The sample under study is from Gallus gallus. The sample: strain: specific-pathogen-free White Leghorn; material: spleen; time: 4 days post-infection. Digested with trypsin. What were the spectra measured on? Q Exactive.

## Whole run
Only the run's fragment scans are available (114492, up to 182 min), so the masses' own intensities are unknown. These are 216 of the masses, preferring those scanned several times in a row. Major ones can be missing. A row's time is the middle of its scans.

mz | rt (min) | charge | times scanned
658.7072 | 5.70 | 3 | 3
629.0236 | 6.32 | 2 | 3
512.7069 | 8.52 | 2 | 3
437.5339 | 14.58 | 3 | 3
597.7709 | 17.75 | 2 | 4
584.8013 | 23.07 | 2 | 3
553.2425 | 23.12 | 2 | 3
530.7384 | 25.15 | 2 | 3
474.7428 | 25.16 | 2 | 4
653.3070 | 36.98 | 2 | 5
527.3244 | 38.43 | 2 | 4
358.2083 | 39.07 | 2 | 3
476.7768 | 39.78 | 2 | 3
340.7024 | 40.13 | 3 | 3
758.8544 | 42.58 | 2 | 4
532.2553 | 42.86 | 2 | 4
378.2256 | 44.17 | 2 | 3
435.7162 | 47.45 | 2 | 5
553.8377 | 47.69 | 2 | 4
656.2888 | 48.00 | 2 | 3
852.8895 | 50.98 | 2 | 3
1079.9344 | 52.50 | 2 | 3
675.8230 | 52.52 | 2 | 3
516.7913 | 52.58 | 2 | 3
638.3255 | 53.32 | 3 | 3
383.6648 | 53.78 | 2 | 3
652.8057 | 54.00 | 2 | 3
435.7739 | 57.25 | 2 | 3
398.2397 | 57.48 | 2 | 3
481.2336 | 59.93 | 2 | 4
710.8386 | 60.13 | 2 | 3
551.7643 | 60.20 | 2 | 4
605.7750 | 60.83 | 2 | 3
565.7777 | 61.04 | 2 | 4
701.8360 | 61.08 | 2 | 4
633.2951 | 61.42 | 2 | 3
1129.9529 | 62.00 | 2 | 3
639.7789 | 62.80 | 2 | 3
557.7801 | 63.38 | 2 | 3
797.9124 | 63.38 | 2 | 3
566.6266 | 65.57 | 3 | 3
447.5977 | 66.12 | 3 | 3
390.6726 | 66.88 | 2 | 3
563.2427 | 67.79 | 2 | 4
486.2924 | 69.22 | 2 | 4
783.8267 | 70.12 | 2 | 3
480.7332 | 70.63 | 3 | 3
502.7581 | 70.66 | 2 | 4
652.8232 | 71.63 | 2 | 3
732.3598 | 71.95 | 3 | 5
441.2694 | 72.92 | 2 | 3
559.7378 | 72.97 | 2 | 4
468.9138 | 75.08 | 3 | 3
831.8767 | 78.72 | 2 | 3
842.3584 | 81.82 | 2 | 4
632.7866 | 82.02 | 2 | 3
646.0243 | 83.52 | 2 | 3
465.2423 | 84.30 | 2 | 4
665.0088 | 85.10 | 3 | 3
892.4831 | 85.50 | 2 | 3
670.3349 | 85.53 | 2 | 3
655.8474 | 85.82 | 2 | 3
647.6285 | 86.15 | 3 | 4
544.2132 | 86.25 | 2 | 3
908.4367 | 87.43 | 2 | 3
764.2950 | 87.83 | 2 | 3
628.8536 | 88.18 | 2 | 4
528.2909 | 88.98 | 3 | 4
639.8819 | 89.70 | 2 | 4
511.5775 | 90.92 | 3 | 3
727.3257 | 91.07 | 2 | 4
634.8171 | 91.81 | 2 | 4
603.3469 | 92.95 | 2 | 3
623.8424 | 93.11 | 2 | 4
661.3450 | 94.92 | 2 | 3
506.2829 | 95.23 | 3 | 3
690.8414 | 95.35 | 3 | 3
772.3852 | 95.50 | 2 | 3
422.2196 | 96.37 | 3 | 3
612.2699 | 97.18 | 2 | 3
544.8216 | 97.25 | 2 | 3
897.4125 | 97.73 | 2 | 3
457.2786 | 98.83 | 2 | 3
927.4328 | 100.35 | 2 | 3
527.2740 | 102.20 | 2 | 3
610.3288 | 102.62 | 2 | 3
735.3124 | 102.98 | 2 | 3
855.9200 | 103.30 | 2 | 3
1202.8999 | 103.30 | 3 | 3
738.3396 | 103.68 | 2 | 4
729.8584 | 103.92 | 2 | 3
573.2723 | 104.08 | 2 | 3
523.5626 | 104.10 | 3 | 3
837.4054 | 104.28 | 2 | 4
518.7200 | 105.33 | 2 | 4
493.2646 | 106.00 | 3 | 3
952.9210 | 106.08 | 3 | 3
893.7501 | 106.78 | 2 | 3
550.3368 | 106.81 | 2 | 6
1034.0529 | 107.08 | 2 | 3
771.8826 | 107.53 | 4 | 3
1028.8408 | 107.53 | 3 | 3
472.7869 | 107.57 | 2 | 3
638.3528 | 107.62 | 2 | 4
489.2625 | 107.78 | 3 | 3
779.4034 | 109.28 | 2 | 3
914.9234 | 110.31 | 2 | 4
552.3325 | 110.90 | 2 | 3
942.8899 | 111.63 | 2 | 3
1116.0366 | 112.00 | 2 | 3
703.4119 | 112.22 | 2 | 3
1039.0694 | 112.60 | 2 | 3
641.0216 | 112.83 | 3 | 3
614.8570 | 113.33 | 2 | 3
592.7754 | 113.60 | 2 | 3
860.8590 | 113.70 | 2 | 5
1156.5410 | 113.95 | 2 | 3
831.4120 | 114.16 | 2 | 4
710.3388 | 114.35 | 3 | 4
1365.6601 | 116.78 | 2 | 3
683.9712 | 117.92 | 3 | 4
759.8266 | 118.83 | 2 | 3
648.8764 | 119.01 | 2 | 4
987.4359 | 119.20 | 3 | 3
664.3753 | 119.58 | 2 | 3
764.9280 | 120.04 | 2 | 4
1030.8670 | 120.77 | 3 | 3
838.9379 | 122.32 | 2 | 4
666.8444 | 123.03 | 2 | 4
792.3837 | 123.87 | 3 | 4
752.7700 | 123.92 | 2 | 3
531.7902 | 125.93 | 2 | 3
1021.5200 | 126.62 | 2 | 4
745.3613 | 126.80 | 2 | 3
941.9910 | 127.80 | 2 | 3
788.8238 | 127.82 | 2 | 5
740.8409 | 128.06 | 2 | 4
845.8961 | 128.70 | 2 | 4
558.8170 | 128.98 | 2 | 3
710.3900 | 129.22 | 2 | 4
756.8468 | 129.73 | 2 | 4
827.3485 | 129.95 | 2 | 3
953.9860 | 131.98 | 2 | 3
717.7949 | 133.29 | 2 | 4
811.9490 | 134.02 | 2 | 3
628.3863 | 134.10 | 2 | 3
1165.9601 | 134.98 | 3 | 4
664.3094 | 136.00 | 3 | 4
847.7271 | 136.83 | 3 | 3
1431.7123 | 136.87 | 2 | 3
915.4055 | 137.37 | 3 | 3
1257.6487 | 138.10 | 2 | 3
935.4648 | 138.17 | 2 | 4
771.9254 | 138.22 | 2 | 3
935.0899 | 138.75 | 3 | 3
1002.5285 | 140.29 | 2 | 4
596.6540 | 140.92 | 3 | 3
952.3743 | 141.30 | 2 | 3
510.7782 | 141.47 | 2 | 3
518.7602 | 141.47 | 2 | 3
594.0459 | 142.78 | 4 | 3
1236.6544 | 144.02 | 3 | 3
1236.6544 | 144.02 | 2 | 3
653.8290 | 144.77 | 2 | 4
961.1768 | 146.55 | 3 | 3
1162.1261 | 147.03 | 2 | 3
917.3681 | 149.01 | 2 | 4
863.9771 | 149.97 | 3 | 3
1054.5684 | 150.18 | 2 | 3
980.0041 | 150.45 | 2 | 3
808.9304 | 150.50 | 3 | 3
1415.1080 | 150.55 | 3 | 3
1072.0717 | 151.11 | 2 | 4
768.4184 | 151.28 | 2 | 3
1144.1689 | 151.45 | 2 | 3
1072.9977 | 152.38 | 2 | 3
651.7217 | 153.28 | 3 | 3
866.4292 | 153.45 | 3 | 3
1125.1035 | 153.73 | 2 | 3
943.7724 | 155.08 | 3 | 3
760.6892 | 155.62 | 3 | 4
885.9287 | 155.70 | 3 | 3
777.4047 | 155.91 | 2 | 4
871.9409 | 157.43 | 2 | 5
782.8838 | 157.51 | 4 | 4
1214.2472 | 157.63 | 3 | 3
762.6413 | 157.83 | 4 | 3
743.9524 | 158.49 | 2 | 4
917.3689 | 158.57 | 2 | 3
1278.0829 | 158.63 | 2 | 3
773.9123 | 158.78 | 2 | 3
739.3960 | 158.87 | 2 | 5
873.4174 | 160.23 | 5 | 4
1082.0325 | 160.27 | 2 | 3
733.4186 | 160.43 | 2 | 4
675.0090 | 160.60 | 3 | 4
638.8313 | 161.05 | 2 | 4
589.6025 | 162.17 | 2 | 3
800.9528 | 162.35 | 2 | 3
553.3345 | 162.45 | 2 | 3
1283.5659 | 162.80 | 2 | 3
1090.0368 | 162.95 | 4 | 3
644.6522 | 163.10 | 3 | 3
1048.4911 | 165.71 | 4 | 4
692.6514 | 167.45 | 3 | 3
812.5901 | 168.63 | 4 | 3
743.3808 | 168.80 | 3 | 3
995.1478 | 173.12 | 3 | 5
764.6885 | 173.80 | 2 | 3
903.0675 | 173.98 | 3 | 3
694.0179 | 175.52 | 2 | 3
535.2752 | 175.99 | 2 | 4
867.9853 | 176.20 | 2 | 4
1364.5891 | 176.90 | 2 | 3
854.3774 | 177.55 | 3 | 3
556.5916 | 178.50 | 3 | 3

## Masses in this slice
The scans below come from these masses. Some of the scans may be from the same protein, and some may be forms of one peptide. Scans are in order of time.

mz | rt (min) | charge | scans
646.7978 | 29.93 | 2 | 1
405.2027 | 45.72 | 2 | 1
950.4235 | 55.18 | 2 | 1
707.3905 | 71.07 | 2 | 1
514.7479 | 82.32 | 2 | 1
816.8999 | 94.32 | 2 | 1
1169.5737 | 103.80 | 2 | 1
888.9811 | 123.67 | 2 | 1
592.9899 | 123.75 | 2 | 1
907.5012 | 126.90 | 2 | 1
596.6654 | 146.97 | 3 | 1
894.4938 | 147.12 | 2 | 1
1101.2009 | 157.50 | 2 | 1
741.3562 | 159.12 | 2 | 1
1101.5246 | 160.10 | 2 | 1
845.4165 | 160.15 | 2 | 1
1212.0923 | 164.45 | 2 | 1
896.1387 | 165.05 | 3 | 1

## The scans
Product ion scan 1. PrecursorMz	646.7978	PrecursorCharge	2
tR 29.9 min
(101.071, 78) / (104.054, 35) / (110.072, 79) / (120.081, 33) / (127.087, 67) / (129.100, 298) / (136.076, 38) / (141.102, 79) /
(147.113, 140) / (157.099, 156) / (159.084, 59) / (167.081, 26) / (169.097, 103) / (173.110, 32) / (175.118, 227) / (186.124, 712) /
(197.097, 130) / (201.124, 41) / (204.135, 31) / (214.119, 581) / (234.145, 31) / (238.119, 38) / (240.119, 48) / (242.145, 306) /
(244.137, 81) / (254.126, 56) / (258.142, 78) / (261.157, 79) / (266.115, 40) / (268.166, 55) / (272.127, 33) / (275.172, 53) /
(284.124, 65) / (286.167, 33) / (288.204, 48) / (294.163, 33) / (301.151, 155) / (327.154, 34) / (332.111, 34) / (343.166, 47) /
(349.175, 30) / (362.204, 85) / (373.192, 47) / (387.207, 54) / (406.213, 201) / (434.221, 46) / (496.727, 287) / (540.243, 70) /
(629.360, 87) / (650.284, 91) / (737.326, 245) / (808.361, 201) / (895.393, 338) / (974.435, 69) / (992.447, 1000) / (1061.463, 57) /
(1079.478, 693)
Annotation:
| m/z | ion |
|---|---|
| 175.12 | y1 +R |
| 434.22 | y3 +QM |
| 737.33 | y6 +SSE |
| 808.36 | y7 +A |
| 895.39 | y8 +S |
| 992.45 | y9 +P |
| 496.73 | y9^2 |
| 1079.48 | y10 +S |
| 540.24 | y10^2 |
| 214.12 | b2 +NV |
| 301.15 | b3 +S |
| 974.44 | y9-18 |
| 1061.46 | y10-18 |
| 284.12 | b3-17 |
| 186.12 | a2 |
| 272.13 | int. SPS |
| 101.07 | Imm-Q |
| 104.05 | Imm-M |
Proposed sequence: NVSPSASSEQMR (0.99)

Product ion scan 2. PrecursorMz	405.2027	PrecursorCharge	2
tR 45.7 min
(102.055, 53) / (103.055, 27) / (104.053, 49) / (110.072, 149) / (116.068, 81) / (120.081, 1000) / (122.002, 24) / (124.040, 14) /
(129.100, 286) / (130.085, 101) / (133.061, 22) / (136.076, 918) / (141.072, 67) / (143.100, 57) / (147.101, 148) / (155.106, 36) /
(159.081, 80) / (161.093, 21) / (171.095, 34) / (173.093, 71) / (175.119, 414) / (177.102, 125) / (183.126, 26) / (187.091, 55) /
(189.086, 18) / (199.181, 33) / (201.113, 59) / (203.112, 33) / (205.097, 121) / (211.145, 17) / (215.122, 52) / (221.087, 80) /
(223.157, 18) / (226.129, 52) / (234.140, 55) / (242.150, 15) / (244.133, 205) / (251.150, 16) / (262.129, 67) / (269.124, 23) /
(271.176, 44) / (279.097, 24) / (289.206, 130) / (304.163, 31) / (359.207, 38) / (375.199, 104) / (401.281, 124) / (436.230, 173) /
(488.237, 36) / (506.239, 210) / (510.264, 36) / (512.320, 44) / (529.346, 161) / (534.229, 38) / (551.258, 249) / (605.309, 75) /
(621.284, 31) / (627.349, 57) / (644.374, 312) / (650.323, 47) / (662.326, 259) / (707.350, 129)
Annotation:
| m/z | ion |
|---|---|
| 175.12 | y1 +R |
| 375.20 | y3 +AE |
| 605.31 | y5 +VM |
| 662.33 | y6 +G |
| 205.10 | b2 +FG |
| 304.16 | b3 +V |
| 506.24 | b5 +MA |
| 488.24 | b5-18 |
| 177.10 | a2 |
| 102.06 | Imm-E |
| 104.05 | Imm-M |
| 120.08 | Imm-F |
Proposed sequence: FGVMAER (0.99)

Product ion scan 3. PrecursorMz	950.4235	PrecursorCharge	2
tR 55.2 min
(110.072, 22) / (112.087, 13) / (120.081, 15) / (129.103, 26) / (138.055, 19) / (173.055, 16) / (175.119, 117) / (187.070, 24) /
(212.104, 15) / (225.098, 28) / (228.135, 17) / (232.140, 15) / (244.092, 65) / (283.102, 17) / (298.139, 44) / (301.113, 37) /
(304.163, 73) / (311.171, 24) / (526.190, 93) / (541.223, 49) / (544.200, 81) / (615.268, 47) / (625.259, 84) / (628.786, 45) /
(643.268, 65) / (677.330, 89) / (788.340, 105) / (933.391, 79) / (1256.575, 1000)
Annotation:
| m/z | ion |
|---|---|
| 175.12 | y1 +R |
| 304.16 | y2 +E |
| 788.34 | y6 |
| 1256.58 | y12 |
| 628.79 | y12^2 |
| 173.06 | b2 +DG |
| 244.09 | b3 +A |
| 301.11 | b4 +G |
| 544.20 | b7 +GEG |
| 643.27 | b8 +V |
| 283.10 | b4-18 |
| 526.19 | b7-18 |
| 625.26 | b8-18 |
| 615.27 | a8 |
| 187.07 | int. GE |
| 212.10 | int. PGG |
| 228.14 | int. GVA |
| 311.17 | int. GVPG |
| 112.09 | Imm-R-17 |
Proposed sequence: DGAGGEGVPGGVASPEEEER at M+1 (0.90)

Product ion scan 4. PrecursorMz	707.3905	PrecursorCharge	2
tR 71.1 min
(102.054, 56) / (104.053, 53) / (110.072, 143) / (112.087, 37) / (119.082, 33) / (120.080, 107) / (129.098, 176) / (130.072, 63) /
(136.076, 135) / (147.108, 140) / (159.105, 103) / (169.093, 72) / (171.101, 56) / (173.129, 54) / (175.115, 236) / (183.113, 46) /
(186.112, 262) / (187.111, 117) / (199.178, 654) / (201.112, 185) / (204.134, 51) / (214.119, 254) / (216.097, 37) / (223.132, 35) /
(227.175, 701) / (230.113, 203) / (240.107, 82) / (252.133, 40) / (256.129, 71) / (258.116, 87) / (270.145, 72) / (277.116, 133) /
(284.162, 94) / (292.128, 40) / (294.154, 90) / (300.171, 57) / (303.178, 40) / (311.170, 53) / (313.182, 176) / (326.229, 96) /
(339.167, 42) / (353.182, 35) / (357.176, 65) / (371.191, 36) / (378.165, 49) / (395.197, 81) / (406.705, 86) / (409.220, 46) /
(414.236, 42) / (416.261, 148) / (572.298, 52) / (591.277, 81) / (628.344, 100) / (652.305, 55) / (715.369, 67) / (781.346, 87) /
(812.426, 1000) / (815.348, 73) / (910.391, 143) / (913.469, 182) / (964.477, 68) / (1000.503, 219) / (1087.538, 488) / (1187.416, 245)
Annotation:
| m/z | ion |
|---|---|
| 303.18 | y2 +QR |
| 416.26 | y3 +L |
| 628.34 | y5 +PD |
| 715.37 | y6 +S |
| 812.43 | y7 +P |
| 913.47 | y8 +T |
| 1000.50 | y9 +S |
| 1087.54 | y10 +S |
| 227.18 | b2 +LL |
| 199.18 | a2 |
| 357.18 | int. DLQ |
| 112.09 | Imm-R-17 |
Proposed sequence: LLVSSTPSPDLQR at M+1 (0.99)

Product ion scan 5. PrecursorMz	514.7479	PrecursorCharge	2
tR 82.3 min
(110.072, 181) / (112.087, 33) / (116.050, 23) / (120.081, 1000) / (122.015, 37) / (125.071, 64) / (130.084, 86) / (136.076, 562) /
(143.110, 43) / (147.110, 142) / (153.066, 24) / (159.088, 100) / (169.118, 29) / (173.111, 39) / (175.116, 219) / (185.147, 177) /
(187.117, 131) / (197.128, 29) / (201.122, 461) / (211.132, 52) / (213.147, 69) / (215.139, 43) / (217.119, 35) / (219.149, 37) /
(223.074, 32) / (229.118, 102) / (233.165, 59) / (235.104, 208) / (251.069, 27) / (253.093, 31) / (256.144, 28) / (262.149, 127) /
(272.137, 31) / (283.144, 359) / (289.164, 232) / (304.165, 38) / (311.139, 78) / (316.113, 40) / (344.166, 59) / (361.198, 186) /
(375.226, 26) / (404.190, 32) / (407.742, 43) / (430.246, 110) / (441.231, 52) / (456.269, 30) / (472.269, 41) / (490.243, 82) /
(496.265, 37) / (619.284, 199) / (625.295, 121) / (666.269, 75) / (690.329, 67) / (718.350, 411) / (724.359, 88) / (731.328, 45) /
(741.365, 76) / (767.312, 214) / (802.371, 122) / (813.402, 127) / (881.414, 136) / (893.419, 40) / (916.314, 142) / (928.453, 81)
Annotation:
| m/z | ion |
|---|---|
| 175.12 | y1 +R |
| 361.20 | y2 +W |
| 490.24 | y3 +E |
| 619.28 | y4 +E |
| 718.35 | y5 +V |
| 881.41 | y6 +Y |
| 311.14 | b2 +FY |
| 283.14 | a2 |
| 201.12 | int. VE-28 |
| 229.12 | int. VE |
| 112.09 | Imm-R-17 |
| 120.08 | Imm-F |
| 136.08 | Imm-Y |
Proposed sequence: FYVEEWR (0.99)
Further peaks fit a co-eluting peptide: IC[Methylthio]TC[Methylthio]LDNR, 2+, precursor 515.20. Ions: y2 289.16, y3 404.19, y5 666.27, y6 767.31, y7 916.31

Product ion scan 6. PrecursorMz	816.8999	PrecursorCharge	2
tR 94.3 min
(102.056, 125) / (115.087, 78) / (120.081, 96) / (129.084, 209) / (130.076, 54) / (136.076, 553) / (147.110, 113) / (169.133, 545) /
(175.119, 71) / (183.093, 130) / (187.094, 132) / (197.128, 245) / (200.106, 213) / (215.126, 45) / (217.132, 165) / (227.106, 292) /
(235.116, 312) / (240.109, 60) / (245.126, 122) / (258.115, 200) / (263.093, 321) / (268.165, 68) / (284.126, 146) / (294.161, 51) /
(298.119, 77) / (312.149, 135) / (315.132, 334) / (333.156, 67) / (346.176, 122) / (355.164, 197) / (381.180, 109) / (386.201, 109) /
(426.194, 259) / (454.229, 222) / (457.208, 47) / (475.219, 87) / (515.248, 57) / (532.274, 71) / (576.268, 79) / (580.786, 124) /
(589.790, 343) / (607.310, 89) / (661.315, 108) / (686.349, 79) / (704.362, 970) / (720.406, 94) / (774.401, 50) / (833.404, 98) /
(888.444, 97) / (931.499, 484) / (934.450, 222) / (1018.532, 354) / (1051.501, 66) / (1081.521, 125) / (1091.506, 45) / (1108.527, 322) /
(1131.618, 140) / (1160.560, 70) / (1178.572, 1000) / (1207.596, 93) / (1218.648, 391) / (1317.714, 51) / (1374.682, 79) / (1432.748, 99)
Annotation:
| m/z | ion |
|---|---|
| 607.31 | y5 |
| 704.36 | y6 +P |
| 833.40 | y7 +E |
| 934.45 | y8 +T |
| 1081.52 | y9 +F |
| 1178.57 | y10 +P |
| 589.79 | y10^2 |
| 1374.68 | y12 +PV |
| 355.16 | b4 |
| 454.23 | b5 +V |
| 686.35 | y6-18 |
| 1160.56 | y10-18 |
| 580.79 | y10-18^2 |
| 284.13 | int. GEP |
| 346.18 | int. PFT |
| 475.22 | int. PFTE |
| 102.06 | Imm-E |
| 120.08 | Imm-F |
Proposed sequence: AGEPVPFTEPPESFK at M+1 (0.99)

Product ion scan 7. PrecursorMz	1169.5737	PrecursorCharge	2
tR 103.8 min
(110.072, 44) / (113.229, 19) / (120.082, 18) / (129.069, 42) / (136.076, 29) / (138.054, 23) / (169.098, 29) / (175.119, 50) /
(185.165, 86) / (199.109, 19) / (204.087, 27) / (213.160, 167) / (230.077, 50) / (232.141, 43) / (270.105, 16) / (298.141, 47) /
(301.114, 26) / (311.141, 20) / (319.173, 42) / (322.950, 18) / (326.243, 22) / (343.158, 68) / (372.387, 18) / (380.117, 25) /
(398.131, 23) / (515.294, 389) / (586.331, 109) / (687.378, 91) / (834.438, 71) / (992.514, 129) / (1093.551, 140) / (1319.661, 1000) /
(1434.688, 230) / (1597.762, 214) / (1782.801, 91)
Annotation:
| m/z | ion |
|---|---|
| 175.12 | y1 +R |
| 232.14 | y2 +G |
| 319.17 | y3 +S |
| 515.29 | y5 +PV |
| 586.33 | y6 +A |
| 687.38 | y7 +T |
| 834.44 | y8 +F |
| 992.51 | y10 +GT |
| 1093.55 | y11 +T |
| 1319.66 | y13 +PE |
| 1434.69 | y14 +D |
| 1597.76 | y15 +Y |
| 213.16 | b2 +VL |
| 326.24 | b3 +L |
| 185.17 | a2 |
| 169.10 | int. AP |
| 230.08 | int. ND |
| 301.11 | int. DGGA |
| 120.08 | Imm-F |
| 136.08 | Imm-Y |
Proposed sequence: VLLNDGGAYDPETGTFTAPVSGR at M+1 (0.98)

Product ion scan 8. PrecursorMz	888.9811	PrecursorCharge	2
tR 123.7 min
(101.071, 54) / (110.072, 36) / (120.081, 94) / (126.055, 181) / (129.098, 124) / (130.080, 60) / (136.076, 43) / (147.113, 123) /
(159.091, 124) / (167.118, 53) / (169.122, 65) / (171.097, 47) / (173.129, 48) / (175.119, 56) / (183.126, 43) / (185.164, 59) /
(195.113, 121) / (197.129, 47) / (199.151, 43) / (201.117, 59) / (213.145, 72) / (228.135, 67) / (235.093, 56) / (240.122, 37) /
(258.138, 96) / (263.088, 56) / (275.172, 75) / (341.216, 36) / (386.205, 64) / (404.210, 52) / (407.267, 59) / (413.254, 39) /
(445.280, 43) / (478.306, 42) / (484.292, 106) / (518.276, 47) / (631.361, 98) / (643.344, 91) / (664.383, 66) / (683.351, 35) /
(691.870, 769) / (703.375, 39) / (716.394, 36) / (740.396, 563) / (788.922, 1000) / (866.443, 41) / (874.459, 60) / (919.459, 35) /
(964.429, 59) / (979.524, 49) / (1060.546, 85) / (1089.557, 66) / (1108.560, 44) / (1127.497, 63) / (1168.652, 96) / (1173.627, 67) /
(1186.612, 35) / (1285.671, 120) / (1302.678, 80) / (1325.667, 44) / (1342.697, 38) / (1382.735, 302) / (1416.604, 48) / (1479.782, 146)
Annotation:
| m/z | ion |
|---|---|
| 147.11 | y1 +K |
| 275.17 | y2 +Q |
| 404.21 | y3 +E |
| 703.38 | y5 +WI |
| 919.46 | y7 +SE |
| 1089.56 | y9 +GL |
| 1285.67 | y11 +PV |
| 643.34 | y11^2 |
| 1382.74 | y12 +P |
| 691.87 | y12^2 |
| 1479.78 | y13 +P |
| 740.40 | y13^2 |
| 788.92 | y14^2 +P |
| 386.21 | y3-18 |
| 683.35 | y12-17^2 |
| 173.13 | a2 |
| 167.12 | int. PP-28 |
| 195.11 | int. PP |
| 197.13 | int. PV |
| 101.07 | Imm-Q |
| 159.09 | Imm-W |
Proposed sequence: VTPPPPVGLSEWIEQK (0.99)

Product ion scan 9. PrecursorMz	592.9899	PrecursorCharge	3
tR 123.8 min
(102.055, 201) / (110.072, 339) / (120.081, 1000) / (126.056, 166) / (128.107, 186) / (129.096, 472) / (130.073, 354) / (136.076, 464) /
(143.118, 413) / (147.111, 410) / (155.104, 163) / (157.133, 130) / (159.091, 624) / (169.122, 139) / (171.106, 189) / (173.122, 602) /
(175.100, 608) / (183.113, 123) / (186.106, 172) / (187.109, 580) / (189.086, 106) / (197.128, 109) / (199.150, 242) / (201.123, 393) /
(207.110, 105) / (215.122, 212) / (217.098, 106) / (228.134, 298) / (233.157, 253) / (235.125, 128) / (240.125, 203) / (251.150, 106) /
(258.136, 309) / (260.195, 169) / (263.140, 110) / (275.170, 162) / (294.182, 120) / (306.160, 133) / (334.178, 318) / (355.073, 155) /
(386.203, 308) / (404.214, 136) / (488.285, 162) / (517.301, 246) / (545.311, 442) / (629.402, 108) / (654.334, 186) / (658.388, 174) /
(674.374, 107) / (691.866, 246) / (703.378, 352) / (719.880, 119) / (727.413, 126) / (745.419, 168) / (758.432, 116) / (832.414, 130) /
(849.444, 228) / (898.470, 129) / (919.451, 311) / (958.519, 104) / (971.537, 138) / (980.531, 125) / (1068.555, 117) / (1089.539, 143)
Same neutral mass as scan 8, in a different charge state and at about the same time. The peaks in common include that scan's y1, y2, y3, y5, y7, y9 and y12^2.
Annotation:
| m/z | ion |
|---|---|
| 147.11 | y1 +K |
| 275.17 | y2 +Q |
| 404.21 | y3 +E |
| 517.30 | y4 +I |
| 703.38 | y5 +W |
| 832.41 | y6 +E |
| 919.45 | y7 +S |
| 1089.54 | y9 +GL |
| 691.87 | y12^2 +PPV |
| 201.12 | b2 +VT |
| 745.42 | b8 |
| 386.20 | y3-18 |
| 183.11 | b2-18 |
| 727.41 | b8-18 |
| 294.18 | int. PPV |
| 488.29 | int. PPPPV |
| 102.06 | Imm-E |
| 159.09 | Imm-W |
Proposed sequence: VTPPPPVGLSEWIEQK (0.99)

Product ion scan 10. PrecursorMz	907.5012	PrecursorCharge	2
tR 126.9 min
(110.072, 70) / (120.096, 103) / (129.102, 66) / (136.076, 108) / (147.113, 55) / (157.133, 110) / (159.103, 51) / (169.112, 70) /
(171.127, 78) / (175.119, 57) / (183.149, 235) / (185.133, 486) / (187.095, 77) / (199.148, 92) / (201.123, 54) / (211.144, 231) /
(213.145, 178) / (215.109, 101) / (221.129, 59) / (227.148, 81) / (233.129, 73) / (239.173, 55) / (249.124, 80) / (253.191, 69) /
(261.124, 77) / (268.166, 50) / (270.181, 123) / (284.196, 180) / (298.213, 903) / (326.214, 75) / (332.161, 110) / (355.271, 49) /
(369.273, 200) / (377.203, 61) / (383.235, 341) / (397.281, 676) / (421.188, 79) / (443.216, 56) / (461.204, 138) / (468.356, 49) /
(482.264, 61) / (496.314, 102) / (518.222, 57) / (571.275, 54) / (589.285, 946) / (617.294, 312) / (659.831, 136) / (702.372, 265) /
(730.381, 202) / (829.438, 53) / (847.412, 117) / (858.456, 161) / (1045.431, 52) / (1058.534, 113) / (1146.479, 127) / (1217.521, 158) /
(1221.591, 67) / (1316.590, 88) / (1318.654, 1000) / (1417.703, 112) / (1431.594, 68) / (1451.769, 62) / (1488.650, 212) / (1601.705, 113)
Annotation:
| m/z | ion |
|---|---|
| 147.11 | y1 +K |
| 377.20 | y3 +ET |
| 589.29 | y5 +PD |
| 702.37 | y6 +I |
| 858.46 | y8 +GV |
| 1058.53 | y10 +AE |
| 1221.59 | y11 +Y |
| 1318.65 | y12 +P |
| 659.83 | y12^2 |
| 298.21 | b3 +ALI |
| 397.28 | b4 +V |
| 129.10 | y1-18 |
| 571.28 | y5-18 |
| 157.13 | a2 |
| 183.15 | int. IP-28 |
| 211.14 | int. IP |
| 233.13 | int. PY-28 |
| 261.12 | int. PY |
| 270.18 | int. GVI |
| 332.16 | int. PYA |
| 461.20 | int. PYAE |
| 518.22 | int. PYAEG |
| 617.29 | int. PYAEGV |
| 136.08 | Imm-Y |
Proposed sequence: ALIVVPYAEGVIPDETK (0.99)

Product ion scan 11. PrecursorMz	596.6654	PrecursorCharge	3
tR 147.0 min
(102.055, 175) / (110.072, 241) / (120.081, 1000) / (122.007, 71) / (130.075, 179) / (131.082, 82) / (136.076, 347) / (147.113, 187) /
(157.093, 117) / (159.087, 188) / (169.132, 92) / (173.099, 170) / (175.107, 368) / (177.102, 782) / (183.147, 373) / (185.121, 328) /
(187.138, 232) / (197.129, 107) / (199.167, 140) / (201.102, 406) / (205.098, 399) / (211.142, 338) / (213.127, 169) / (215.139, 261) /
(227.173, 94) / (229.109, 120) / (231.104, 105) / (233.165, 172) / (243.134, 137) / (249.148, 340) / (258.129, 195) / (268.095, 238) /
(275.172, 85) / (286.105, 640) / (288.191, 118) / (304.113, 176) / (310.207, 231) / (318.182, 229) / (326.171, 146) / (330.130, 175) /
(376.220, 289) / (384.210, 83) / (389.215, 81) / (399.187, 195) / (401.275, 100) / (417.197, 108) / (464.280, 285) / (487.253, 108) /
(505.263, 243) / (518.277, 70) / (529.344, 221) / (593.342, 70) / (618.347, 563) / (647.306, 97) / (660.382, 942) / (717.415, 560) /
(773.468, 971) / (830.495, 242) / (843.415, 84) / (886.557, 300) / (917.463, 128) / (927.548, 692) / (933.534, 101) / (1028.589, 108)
Annotation:
| m/z | ion |
|---|---|
| 147.11 | y1 +K |
| 275.17 | y2 +Q |
| 376.22 | y3 +T |
| 505.26 | y4 +E |
| 618.35 | y5 +L |
| 717.42 | y6 +V |
| 830.50 | y7 +L |
| 927.55 | y8 +P |
| 464.28 | y8^2 |
| 205.10 | b2 +GF |
| 318.18 | b3 +L |
| 389.22 | b4 +A |
| 647.31 | b6 +EE |
| 487.25 | y4-18 |
| 177.10 | a2 |
| 330.13 | int. AEE |
| 102.06 | Imm-E |
| 120.08 | Imm-F |
Proposed sequence: GFLAEELTPLVLETQK (0.99)

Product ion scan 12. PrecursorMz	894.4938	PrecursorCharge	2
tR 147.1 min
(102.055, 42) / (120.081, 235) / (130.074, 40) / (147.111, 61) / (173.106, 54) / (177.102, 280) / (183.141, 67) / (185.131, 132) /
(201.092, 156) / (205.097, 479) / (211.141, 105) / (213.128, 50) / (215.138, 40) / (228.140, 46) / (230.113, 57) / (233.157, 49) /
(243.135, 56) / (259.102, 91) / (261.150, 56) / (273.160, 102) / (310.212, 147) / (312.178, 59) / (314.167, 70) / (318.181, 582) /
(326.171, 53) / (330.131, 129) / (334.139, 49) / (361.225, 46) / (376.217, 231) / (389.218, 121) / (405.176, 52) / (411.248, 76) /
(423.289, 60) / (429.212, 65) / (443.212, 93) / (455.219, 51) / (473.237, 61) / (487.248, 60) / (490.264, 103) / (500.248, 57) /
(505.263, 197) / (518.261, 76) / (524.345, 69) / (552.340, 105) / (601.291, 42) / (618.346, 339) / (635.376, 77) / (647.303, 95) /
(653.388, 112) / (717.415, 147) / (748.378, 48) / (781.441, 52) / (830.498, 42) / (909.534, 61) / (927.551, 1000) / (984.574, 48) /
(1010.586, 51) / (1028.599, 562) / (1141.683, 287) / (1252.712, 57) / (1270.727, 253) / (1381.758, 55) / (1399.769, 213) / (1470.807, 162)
Same neutral mass as scan 11, in a different charge state and at about the same time. Shared peaks include that scan's b6, y1, y3, y4, y5, y6, y7 and y8.
Annotation:
| m/z | ion |
|---|---|
| 147.11 | y1 +K |
| 376.22 | y3 +TQ |
| 505.26 | y4 +E |
| 618.35 | y5 +L |
| 717.42 | y6 +V |
| 830.50 | y7 +L |
| 927.55 | y8 +P |
| 1028.60 | y9 +T |
| 1141.68 | y10 +L |
| 1270.73 | y11 +E |
| 1399.77 | y12 +E |
| 1470.81 | y13 +A |
| 205.10 | b2 +GF |
| 318.18 | b3 +L |
| 389.22 | b4 +A |
| 518.26 | b5 +E |
| 647.30 | b6 +E |
| 487.25 | y4-18 |
| 909.53 | y8-18 |
| 1010.59 | y9-18 |
| 1252.71 | y11-18 |
| 1381.76 | y12-18 |
| 500.25 | b5-18 |
| 177.10 | a2 |
| 361.23 | a4 |
| 490.26 | a5 |
| 215.14 | int. LT |
| 230.11 | int. TQ |
| 243.14 | int. EL |
| 310.21 | int. PLV |
| 330.13 | int. AEE |
| 443.21 | int. LAEE |
| 552.34 | int. PLVLE |
| 653.39 | int. PLVLET |
| 102.06 | Imm-E |
| 120.08 | Imm-F |
Proposed sequence: GFLAEELTPLVLETQK (0.99)

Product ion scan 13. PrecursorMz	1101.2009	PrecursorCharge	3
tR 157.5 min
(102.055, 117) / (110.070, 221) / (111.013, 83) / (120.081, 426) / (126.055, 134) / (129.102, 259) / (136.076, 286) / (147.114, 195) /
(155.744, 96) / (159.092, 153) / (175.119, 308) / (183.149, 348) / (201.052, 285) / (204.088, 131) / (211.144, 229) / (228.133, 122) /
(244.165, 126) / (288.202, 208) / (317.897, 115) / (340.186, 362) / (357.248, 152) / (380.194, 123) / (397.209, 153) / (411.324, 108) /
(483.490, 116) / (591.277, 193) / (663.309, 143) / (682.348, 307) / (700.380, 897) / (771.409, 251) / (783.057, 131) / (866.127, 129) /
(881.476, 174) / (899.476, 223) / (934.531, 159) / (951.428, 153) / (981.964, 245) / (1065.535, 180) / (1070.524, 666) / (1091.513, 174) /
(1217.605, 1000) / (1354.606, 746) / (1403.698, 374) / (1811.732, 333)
Annotation:
| m/z | ion |
|---|---|
| 175.12 | y1 +R |
| 288.20 | y2 +L |
| 700.38 | y5 +PWE |
| 771.41 | y6 +A |
| 899.48 | y8 +GA |
| 1070.52 | y10 +GN |
| 1217.61 | y11 +F |
| 1403.70 | y13 +SV |
| 682.35 | b6 |
| 1354.61 | b12 |
| 183.15 | int. PL-28 |
| 211.14 | int. PL |
| 340.19 | int. EPL |
| 397.21 | int. PADL |
| 102.06 | Imm-E |
| 120.08 | Imm-F |
| 159.09 | Imm-W |
Proposed sequence: LREPADLGDEEEPLEGFSVFGNGAAPWELR at M+1 (0.90)

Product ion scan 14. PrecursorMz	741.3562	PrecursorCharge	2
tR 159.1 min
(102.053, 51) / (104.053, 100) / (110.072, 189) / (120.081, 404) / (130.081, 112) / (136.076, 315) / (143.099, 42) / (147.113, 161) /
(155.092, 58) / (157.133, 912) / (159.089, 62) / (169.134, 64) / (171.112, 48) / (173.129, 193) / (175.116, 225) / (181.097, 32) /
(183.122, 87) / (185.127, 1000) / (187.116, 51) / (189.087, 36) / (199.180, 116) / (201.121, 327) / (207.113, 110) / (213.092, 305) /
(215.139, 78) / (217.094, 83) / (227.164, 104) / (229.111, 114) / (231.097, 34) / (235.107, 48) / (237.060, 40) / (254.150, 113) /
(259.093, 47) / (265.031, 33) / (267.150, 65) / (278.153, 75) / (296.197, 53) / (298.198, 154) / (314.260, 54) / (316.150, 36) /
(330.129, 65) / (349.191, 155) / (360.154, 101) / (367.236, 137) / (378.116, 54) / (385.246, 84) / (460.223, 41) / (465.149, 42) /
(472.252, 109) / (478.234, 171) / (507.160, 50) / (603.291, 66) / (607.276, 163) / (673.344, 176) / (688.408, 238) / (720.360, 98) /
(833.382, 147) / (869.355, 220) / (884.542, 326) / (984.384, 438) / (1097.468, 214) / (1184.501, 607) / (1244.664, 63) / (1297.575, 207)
Annotation:
| m/z | ion |
|---|---|
| 147.11 | y1 +K |
| 278.15 | y2 +M |
| 349.19 | y3 +A |
| 478.23 | y4 +E |
| 607.28 | y5 +E |
| 720.36 | y6 +I |
| 869.36 | y7 +C[Methylthio] |
| 984.38 | y8 +D |
| 1097.47 | y9 +L |
| 1184.50 | y10 +S |
| 1297.58 | y11 +L |
| 185.13 | b2 +AL |
| 385.25 | b4 +LS |
| 460.22 | y4-18 |
| 367.24 | b4-18 |
| 157.13 | a2 |
| 231.10 | int. EE-28 |
| 259.09 | int. EE |
| 265.03 | int. DC[Methylthio] |
| 316.15 | int. SLD |
| 330.13 | int. EEA |
| 378.12 | int. LDC[Methylthio] |
| 465.15 | int. SLDC[Methylthio] |
| 507.16 | int. DC[Methylthio]IE |
| 104.05 | Imm-M |
Proposed sequence: ALLSLDC[Methylthio]IEEAMK (0.99)

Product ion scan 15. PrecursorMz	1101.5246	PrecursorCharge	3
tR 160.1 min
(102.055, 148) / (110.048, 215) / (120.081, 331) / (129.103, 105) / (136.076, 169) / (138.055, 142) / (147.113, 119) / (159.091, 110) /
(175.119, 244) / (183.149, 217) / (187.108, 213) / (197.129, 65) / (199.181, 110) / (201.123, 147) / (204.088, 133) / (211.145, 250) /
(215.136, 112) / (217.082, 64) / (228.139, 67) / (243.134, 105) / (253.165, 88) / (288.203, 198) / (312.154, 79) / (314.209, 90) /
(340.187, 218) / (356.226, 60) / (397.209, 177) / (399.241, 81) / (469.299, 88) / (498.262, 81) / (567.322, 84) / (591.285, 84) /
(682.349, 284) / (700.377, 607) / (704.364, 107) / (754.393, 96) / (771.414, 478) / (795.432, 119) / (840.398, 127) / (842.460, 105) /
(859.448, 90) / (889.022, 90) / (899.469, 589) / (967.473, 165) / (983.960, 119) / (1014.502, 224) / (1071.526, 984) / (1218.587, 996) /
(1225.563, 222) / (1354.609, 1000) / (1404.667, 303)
Annotation:
| m/z | ion |
|---|---|
| 175.12 | y1 +R |
| 288.20 | y2 +L |
| 700.38 | y5 +PWE |
| 771.41 | y6 +A |
| 842.46 | y7 +A |
| 899.47 | y8 +G |
| 1014.50 | y9 +N[Deamidated] |
| 1071.53 | y10 +G |
| 1218.59 | y11 +F |
| 1404.67 | y13 +SV |
| 399.24 | b3 +LRE |
| 567.32 | b5 +PA |
| 682.35 | b6 +D |
| 795.43 | b7 +L |
| 967.47 | b9 +GD |
| 1225.56 | b11 +EE |
| 1354.61 | b12 +E |
| 754.39 | y6-17 |
| 253.17 | b2-17 |
| 983.96 | b18-18^2 |
| 183.15 | int. PL-28 |
| 187.11 | int. SV |
| 211.15 | int. PL |
| 243.13 | int. LE |
| 340.19 | int. EPL |
| 397.21 | int. PADL |
| 102.06 | Imm-E |
| 120.08 | Imm-F |
| 159.09 | Imm-W |
Proposed sequence: LREPADLGDEEEPLEGFSVFGN[Deamidated]GAAPWELR at M+1 (0.90)

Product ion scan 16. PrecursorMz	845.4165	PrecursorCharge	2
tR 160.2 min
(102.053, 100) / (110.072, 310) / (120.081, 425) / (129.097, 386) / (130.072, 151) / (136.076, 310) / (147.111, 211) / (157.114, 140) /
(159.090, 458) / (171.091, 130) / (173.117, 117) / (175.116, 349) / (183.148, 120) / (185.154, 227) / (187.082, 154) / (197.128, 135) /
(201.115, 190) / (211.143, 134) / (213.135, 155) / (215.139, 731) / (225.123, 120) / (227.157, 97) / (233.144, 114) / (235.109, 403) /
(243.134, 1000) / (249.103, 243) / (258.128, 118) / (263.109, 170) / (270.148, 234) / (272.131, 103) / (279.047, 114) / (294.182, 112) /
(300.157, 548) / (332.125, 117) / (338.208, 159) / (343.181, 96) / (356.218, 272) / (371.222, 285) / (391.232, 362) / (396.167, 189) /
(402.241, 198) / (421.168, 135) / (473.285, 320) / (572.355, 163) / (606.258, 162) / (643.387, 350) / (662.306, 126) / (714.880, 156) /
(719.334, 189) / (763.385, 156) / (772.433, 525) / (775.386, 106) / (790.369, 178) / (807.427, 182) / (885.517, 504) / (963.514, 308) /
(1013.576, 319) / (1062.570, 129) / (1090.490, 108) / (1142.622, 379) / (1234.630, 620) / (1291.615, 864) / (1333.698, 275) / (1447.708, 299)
Annotation:
| m/z | ion |
|---|---|
| 175.12 | y1 +R |
| 402.24 | y4 +GGL |
| 473.29 | y5 +A |
| 572.36 | y6 +V |
| 643.39 | y7 +A |
| 772.43 | y8 +E |
| 885.52 | y9 +L |
| 1013.58 | y10 +Q |
| 1142.62 | y11 +E |
| 1291.62 | y12 +C[Methylthio] |
| 1447.71 | y14 +GV |
| 243.13 | b2 +LE |
| 300.16 | b3 +G |
| 225.12 | b2-18 |
| 215.14 | a2 |
| 279.05 | int. C[Methylthio]E |
Proposed sequence: LEGVC[Methylthio]EQLEAVAGGLR (0.99)
Further peaks fit a co-eluting peptide: EILVGDVGVTVTDPFK, 2+, precursor 844.96. Ions: y2 294.18, b3 356.22, y3 391.23, y7 807.43, y9 963.51, y12 1234.63, y13 1333.70

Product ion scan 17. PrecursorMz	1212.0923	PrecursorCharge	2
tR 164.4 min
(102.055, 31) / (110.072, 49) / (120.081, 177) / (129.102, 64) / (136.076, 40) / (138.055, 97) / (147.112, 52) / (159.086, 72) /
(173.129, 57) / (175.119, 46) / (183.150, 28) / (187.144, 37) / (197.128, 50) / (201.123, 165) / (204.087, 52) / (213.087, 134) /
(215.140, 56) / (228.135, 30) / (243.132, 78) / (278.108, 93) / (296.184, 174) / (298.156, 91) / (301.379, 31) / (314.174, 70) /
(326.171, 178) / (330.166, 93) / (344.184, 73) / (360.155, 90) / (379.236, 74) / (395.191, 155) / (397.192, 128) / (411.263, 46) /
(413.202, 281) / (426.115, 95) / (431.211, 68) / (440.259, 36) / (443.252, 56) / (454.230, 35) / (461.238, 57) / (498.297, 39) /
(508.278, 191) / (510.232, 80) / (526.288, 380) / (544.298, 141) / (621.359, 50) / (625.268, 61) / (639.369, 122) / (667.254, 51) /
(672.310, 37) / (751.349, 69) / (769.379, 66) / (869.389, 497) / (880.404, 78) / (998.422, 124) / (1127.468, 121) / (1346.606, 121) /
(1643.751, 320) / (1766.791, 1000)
Annotation:
| m/z | ion |
|---|---|
| 147.11 | y1 +K |
| 625.27 | y5 |
| 869.39 | y7 +PF |
| 998.42 | y8 +E |
| 1127.47 | y9 +E |
| 1766.79 | y15 |
| 201.12 | b2 +LS |
| 443.25 | b4 +LE |
| 544.30 | b5 +T |
| 129.10 | y1-18 |
| 526.29 | b5-18 |
| 639.37 | b6-18 |
| 173.13 | a2 |
| 187.14 | int. TI-28 |
| 197.13 | int. TI-18 |
| 213.09 | int. PD |
| 215.14 | int. TI |
| 228.14 | int. NL |
| 243.13 | int. LE |
| 326.17 | int. IPD |
| 330.17 | int. SLE |
| 360.16 | int. PFD |
| 413.20 | int. PDTV |
| 431.21 | int. SLET |
| 102.06 | Imm-E |
| 120.08 | Imm-F |
Proposed sequence: LSLETIPDTVNLEEPFDITC[Methylthio]K (0.99)

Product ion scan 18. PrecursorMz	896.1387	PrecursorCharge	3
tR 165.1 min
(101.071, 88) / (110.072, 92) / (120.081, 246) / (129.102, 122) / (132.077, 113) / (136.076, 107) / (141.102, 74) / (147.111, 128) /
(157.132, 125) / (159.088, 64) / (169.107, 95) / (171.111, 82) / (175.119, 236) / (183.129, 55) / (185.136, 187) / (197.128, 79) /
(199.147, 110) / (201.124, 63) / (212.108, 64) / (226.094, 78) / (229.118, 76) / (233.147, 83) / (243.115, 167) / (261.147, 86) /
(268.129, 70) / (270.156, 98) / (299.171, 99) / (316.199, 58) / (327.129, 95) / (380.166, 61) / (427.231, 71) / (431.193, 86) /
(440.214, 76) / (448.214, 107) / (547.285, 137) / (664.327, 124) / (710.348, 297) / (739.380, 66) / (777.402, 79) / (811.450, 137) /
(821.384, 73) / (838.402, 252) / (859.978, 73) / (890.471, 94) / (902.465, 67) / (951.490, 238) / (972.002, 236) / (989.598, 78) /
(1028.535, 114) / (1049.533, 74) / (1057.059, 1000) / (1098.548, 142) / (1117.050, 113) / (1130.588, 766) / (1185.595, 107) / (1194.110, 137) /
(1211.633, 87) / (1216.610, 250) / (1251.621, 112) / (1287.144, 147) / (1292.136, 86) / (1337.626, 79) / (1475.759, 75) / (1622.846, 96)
Annotation:
| m/z | ion |
|---|---|
| 175.12 | y1 +R |
| 448.21 | y4 +SAD |
| 547.29 | y5 +V |
| 710.35 | y6 +Y |
| 838.40 | y7 +Q |
| 951.49 | y8 +L |
| 1098.55 | y9 +F |
| 1211.63 | y10 +L |
| 890.47 | y15^2 |
| 972.00 | y16^2 +Y |
| 1028.54 | y17^2 +I |
| 1057.06 | y18^2 +G |
| 1130.59 | y19^2 +F |
| 1251.62 | y21^2 +NQ |
| 1287.14 | y22^2 +A |
| 299.17 | b3 +LAN |
| 427.23 | b4 +Q |
| 1475.76 | b13 |
| 431.19 | y4-17 |
| 821.38 | y7-17 |
| 1185.60 | y20-18^2 |
| 157.13 | a2 |
| 171.11 | int. GI |
| 197.13 | int. PV |
| 201.12 | int. VT |
| 229.12 | int. DL |
| 101.07 | Imm-Q |
| 120.08 | Imm-F |
| 136.08 | Imm-Y |
Proposed sequence: LANQFGIYRPVTDLFLQYVSADR (0.99)

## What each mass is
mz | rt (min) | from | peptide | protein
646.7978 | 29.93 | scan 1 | NVSPSASSEQMR | SRSF11
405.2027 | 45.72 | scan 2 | FGVMAER | LRPPRC
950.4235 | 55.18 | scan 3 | DGAGGEGVPGGVASPEEEER at M+1 | EMILIN1
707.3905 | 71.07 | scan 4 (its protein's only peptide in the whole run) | LLVSSTPSPDLQR at M+1 | LNPK (rests on one peptide)
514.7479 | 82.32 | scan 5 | FYVEEWR | LRPPRC
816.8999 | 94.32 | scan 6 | AGEPVPFTEPPESFK at M+1 | LRPPRC
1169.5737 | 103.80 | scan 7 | VLLNDGGAYDPETGTFTAPVSGR at M+1 | EMILIN1
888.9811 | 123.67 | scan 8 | VTPPPPVGLSEWIEQK | ETFA
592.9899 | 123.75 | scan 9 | VTPPPPVGLSEWIEQK | ETFA
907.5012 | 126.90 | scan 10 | ALIVVPYAEGVIPDETK | SRSF11
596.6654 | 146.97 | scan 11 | GFLAEELTPLVLETQK | ETFA
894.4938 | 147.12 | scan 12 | GFLAEELTPLVLETQK | ETFA
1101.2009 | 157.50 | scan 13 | LREPADLGDEEEPLEGFSVFGNGAAPWELR at M+1 | EMILIN1
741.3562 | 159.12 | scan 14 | ALLSLDC[Methylthio]IEEAMK | LRPPRC
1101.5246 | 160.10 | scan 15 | LREPADLGDEEEPLEGFSVFGN[Deamidated]GAAPWELR at M+1 | EMILIN1
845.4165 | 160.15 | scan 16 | LEGVC[Methylthio]EQLEAVAGGLR | EMILIN1
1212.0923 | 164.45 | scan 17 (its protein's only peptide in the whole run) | LSLETIPDTVNLEEPFDITC[Methylthio]K | TRAPPC13 (rests on one peptide)
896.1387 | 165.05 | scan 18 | LANQFGIYRPVTDLFLQYVSADR | LRPPRC

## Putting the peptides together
- Scans 1 and 10: 2 peptides of Serine and arginine rich splicing factor 11 (SRSF11, A0A8V1A1H3). These scans cover residues 13-24 and 78-94 of its 458 residues.
- Scans 2, 5, 6, 14 and 18: 5 peptides of Leucine rich pentatricopeptide repeat containing (LRPPRC, A0A8V0ZKH6). These scans cover residues 1100-1112, 1261-1290 and 1390-1411 of its 1418 residues.
- Scans 3, 7, 13, 15 and 16: 4 peptides of Elastin microfibril interfacer 1 (EMILIN1, A0A8V0Y0F3). These scans cover residues 242-261, 407-436, 519-534 and 668-690 of its 788 residues.
- Scans 8, 9, 11 and 12: 2 peptides of Electron transfer flavoprotein subunit alpha (ETFA, A0A8V1A376). These scans cover residues 110-125 and 212-227 of its 357 residues.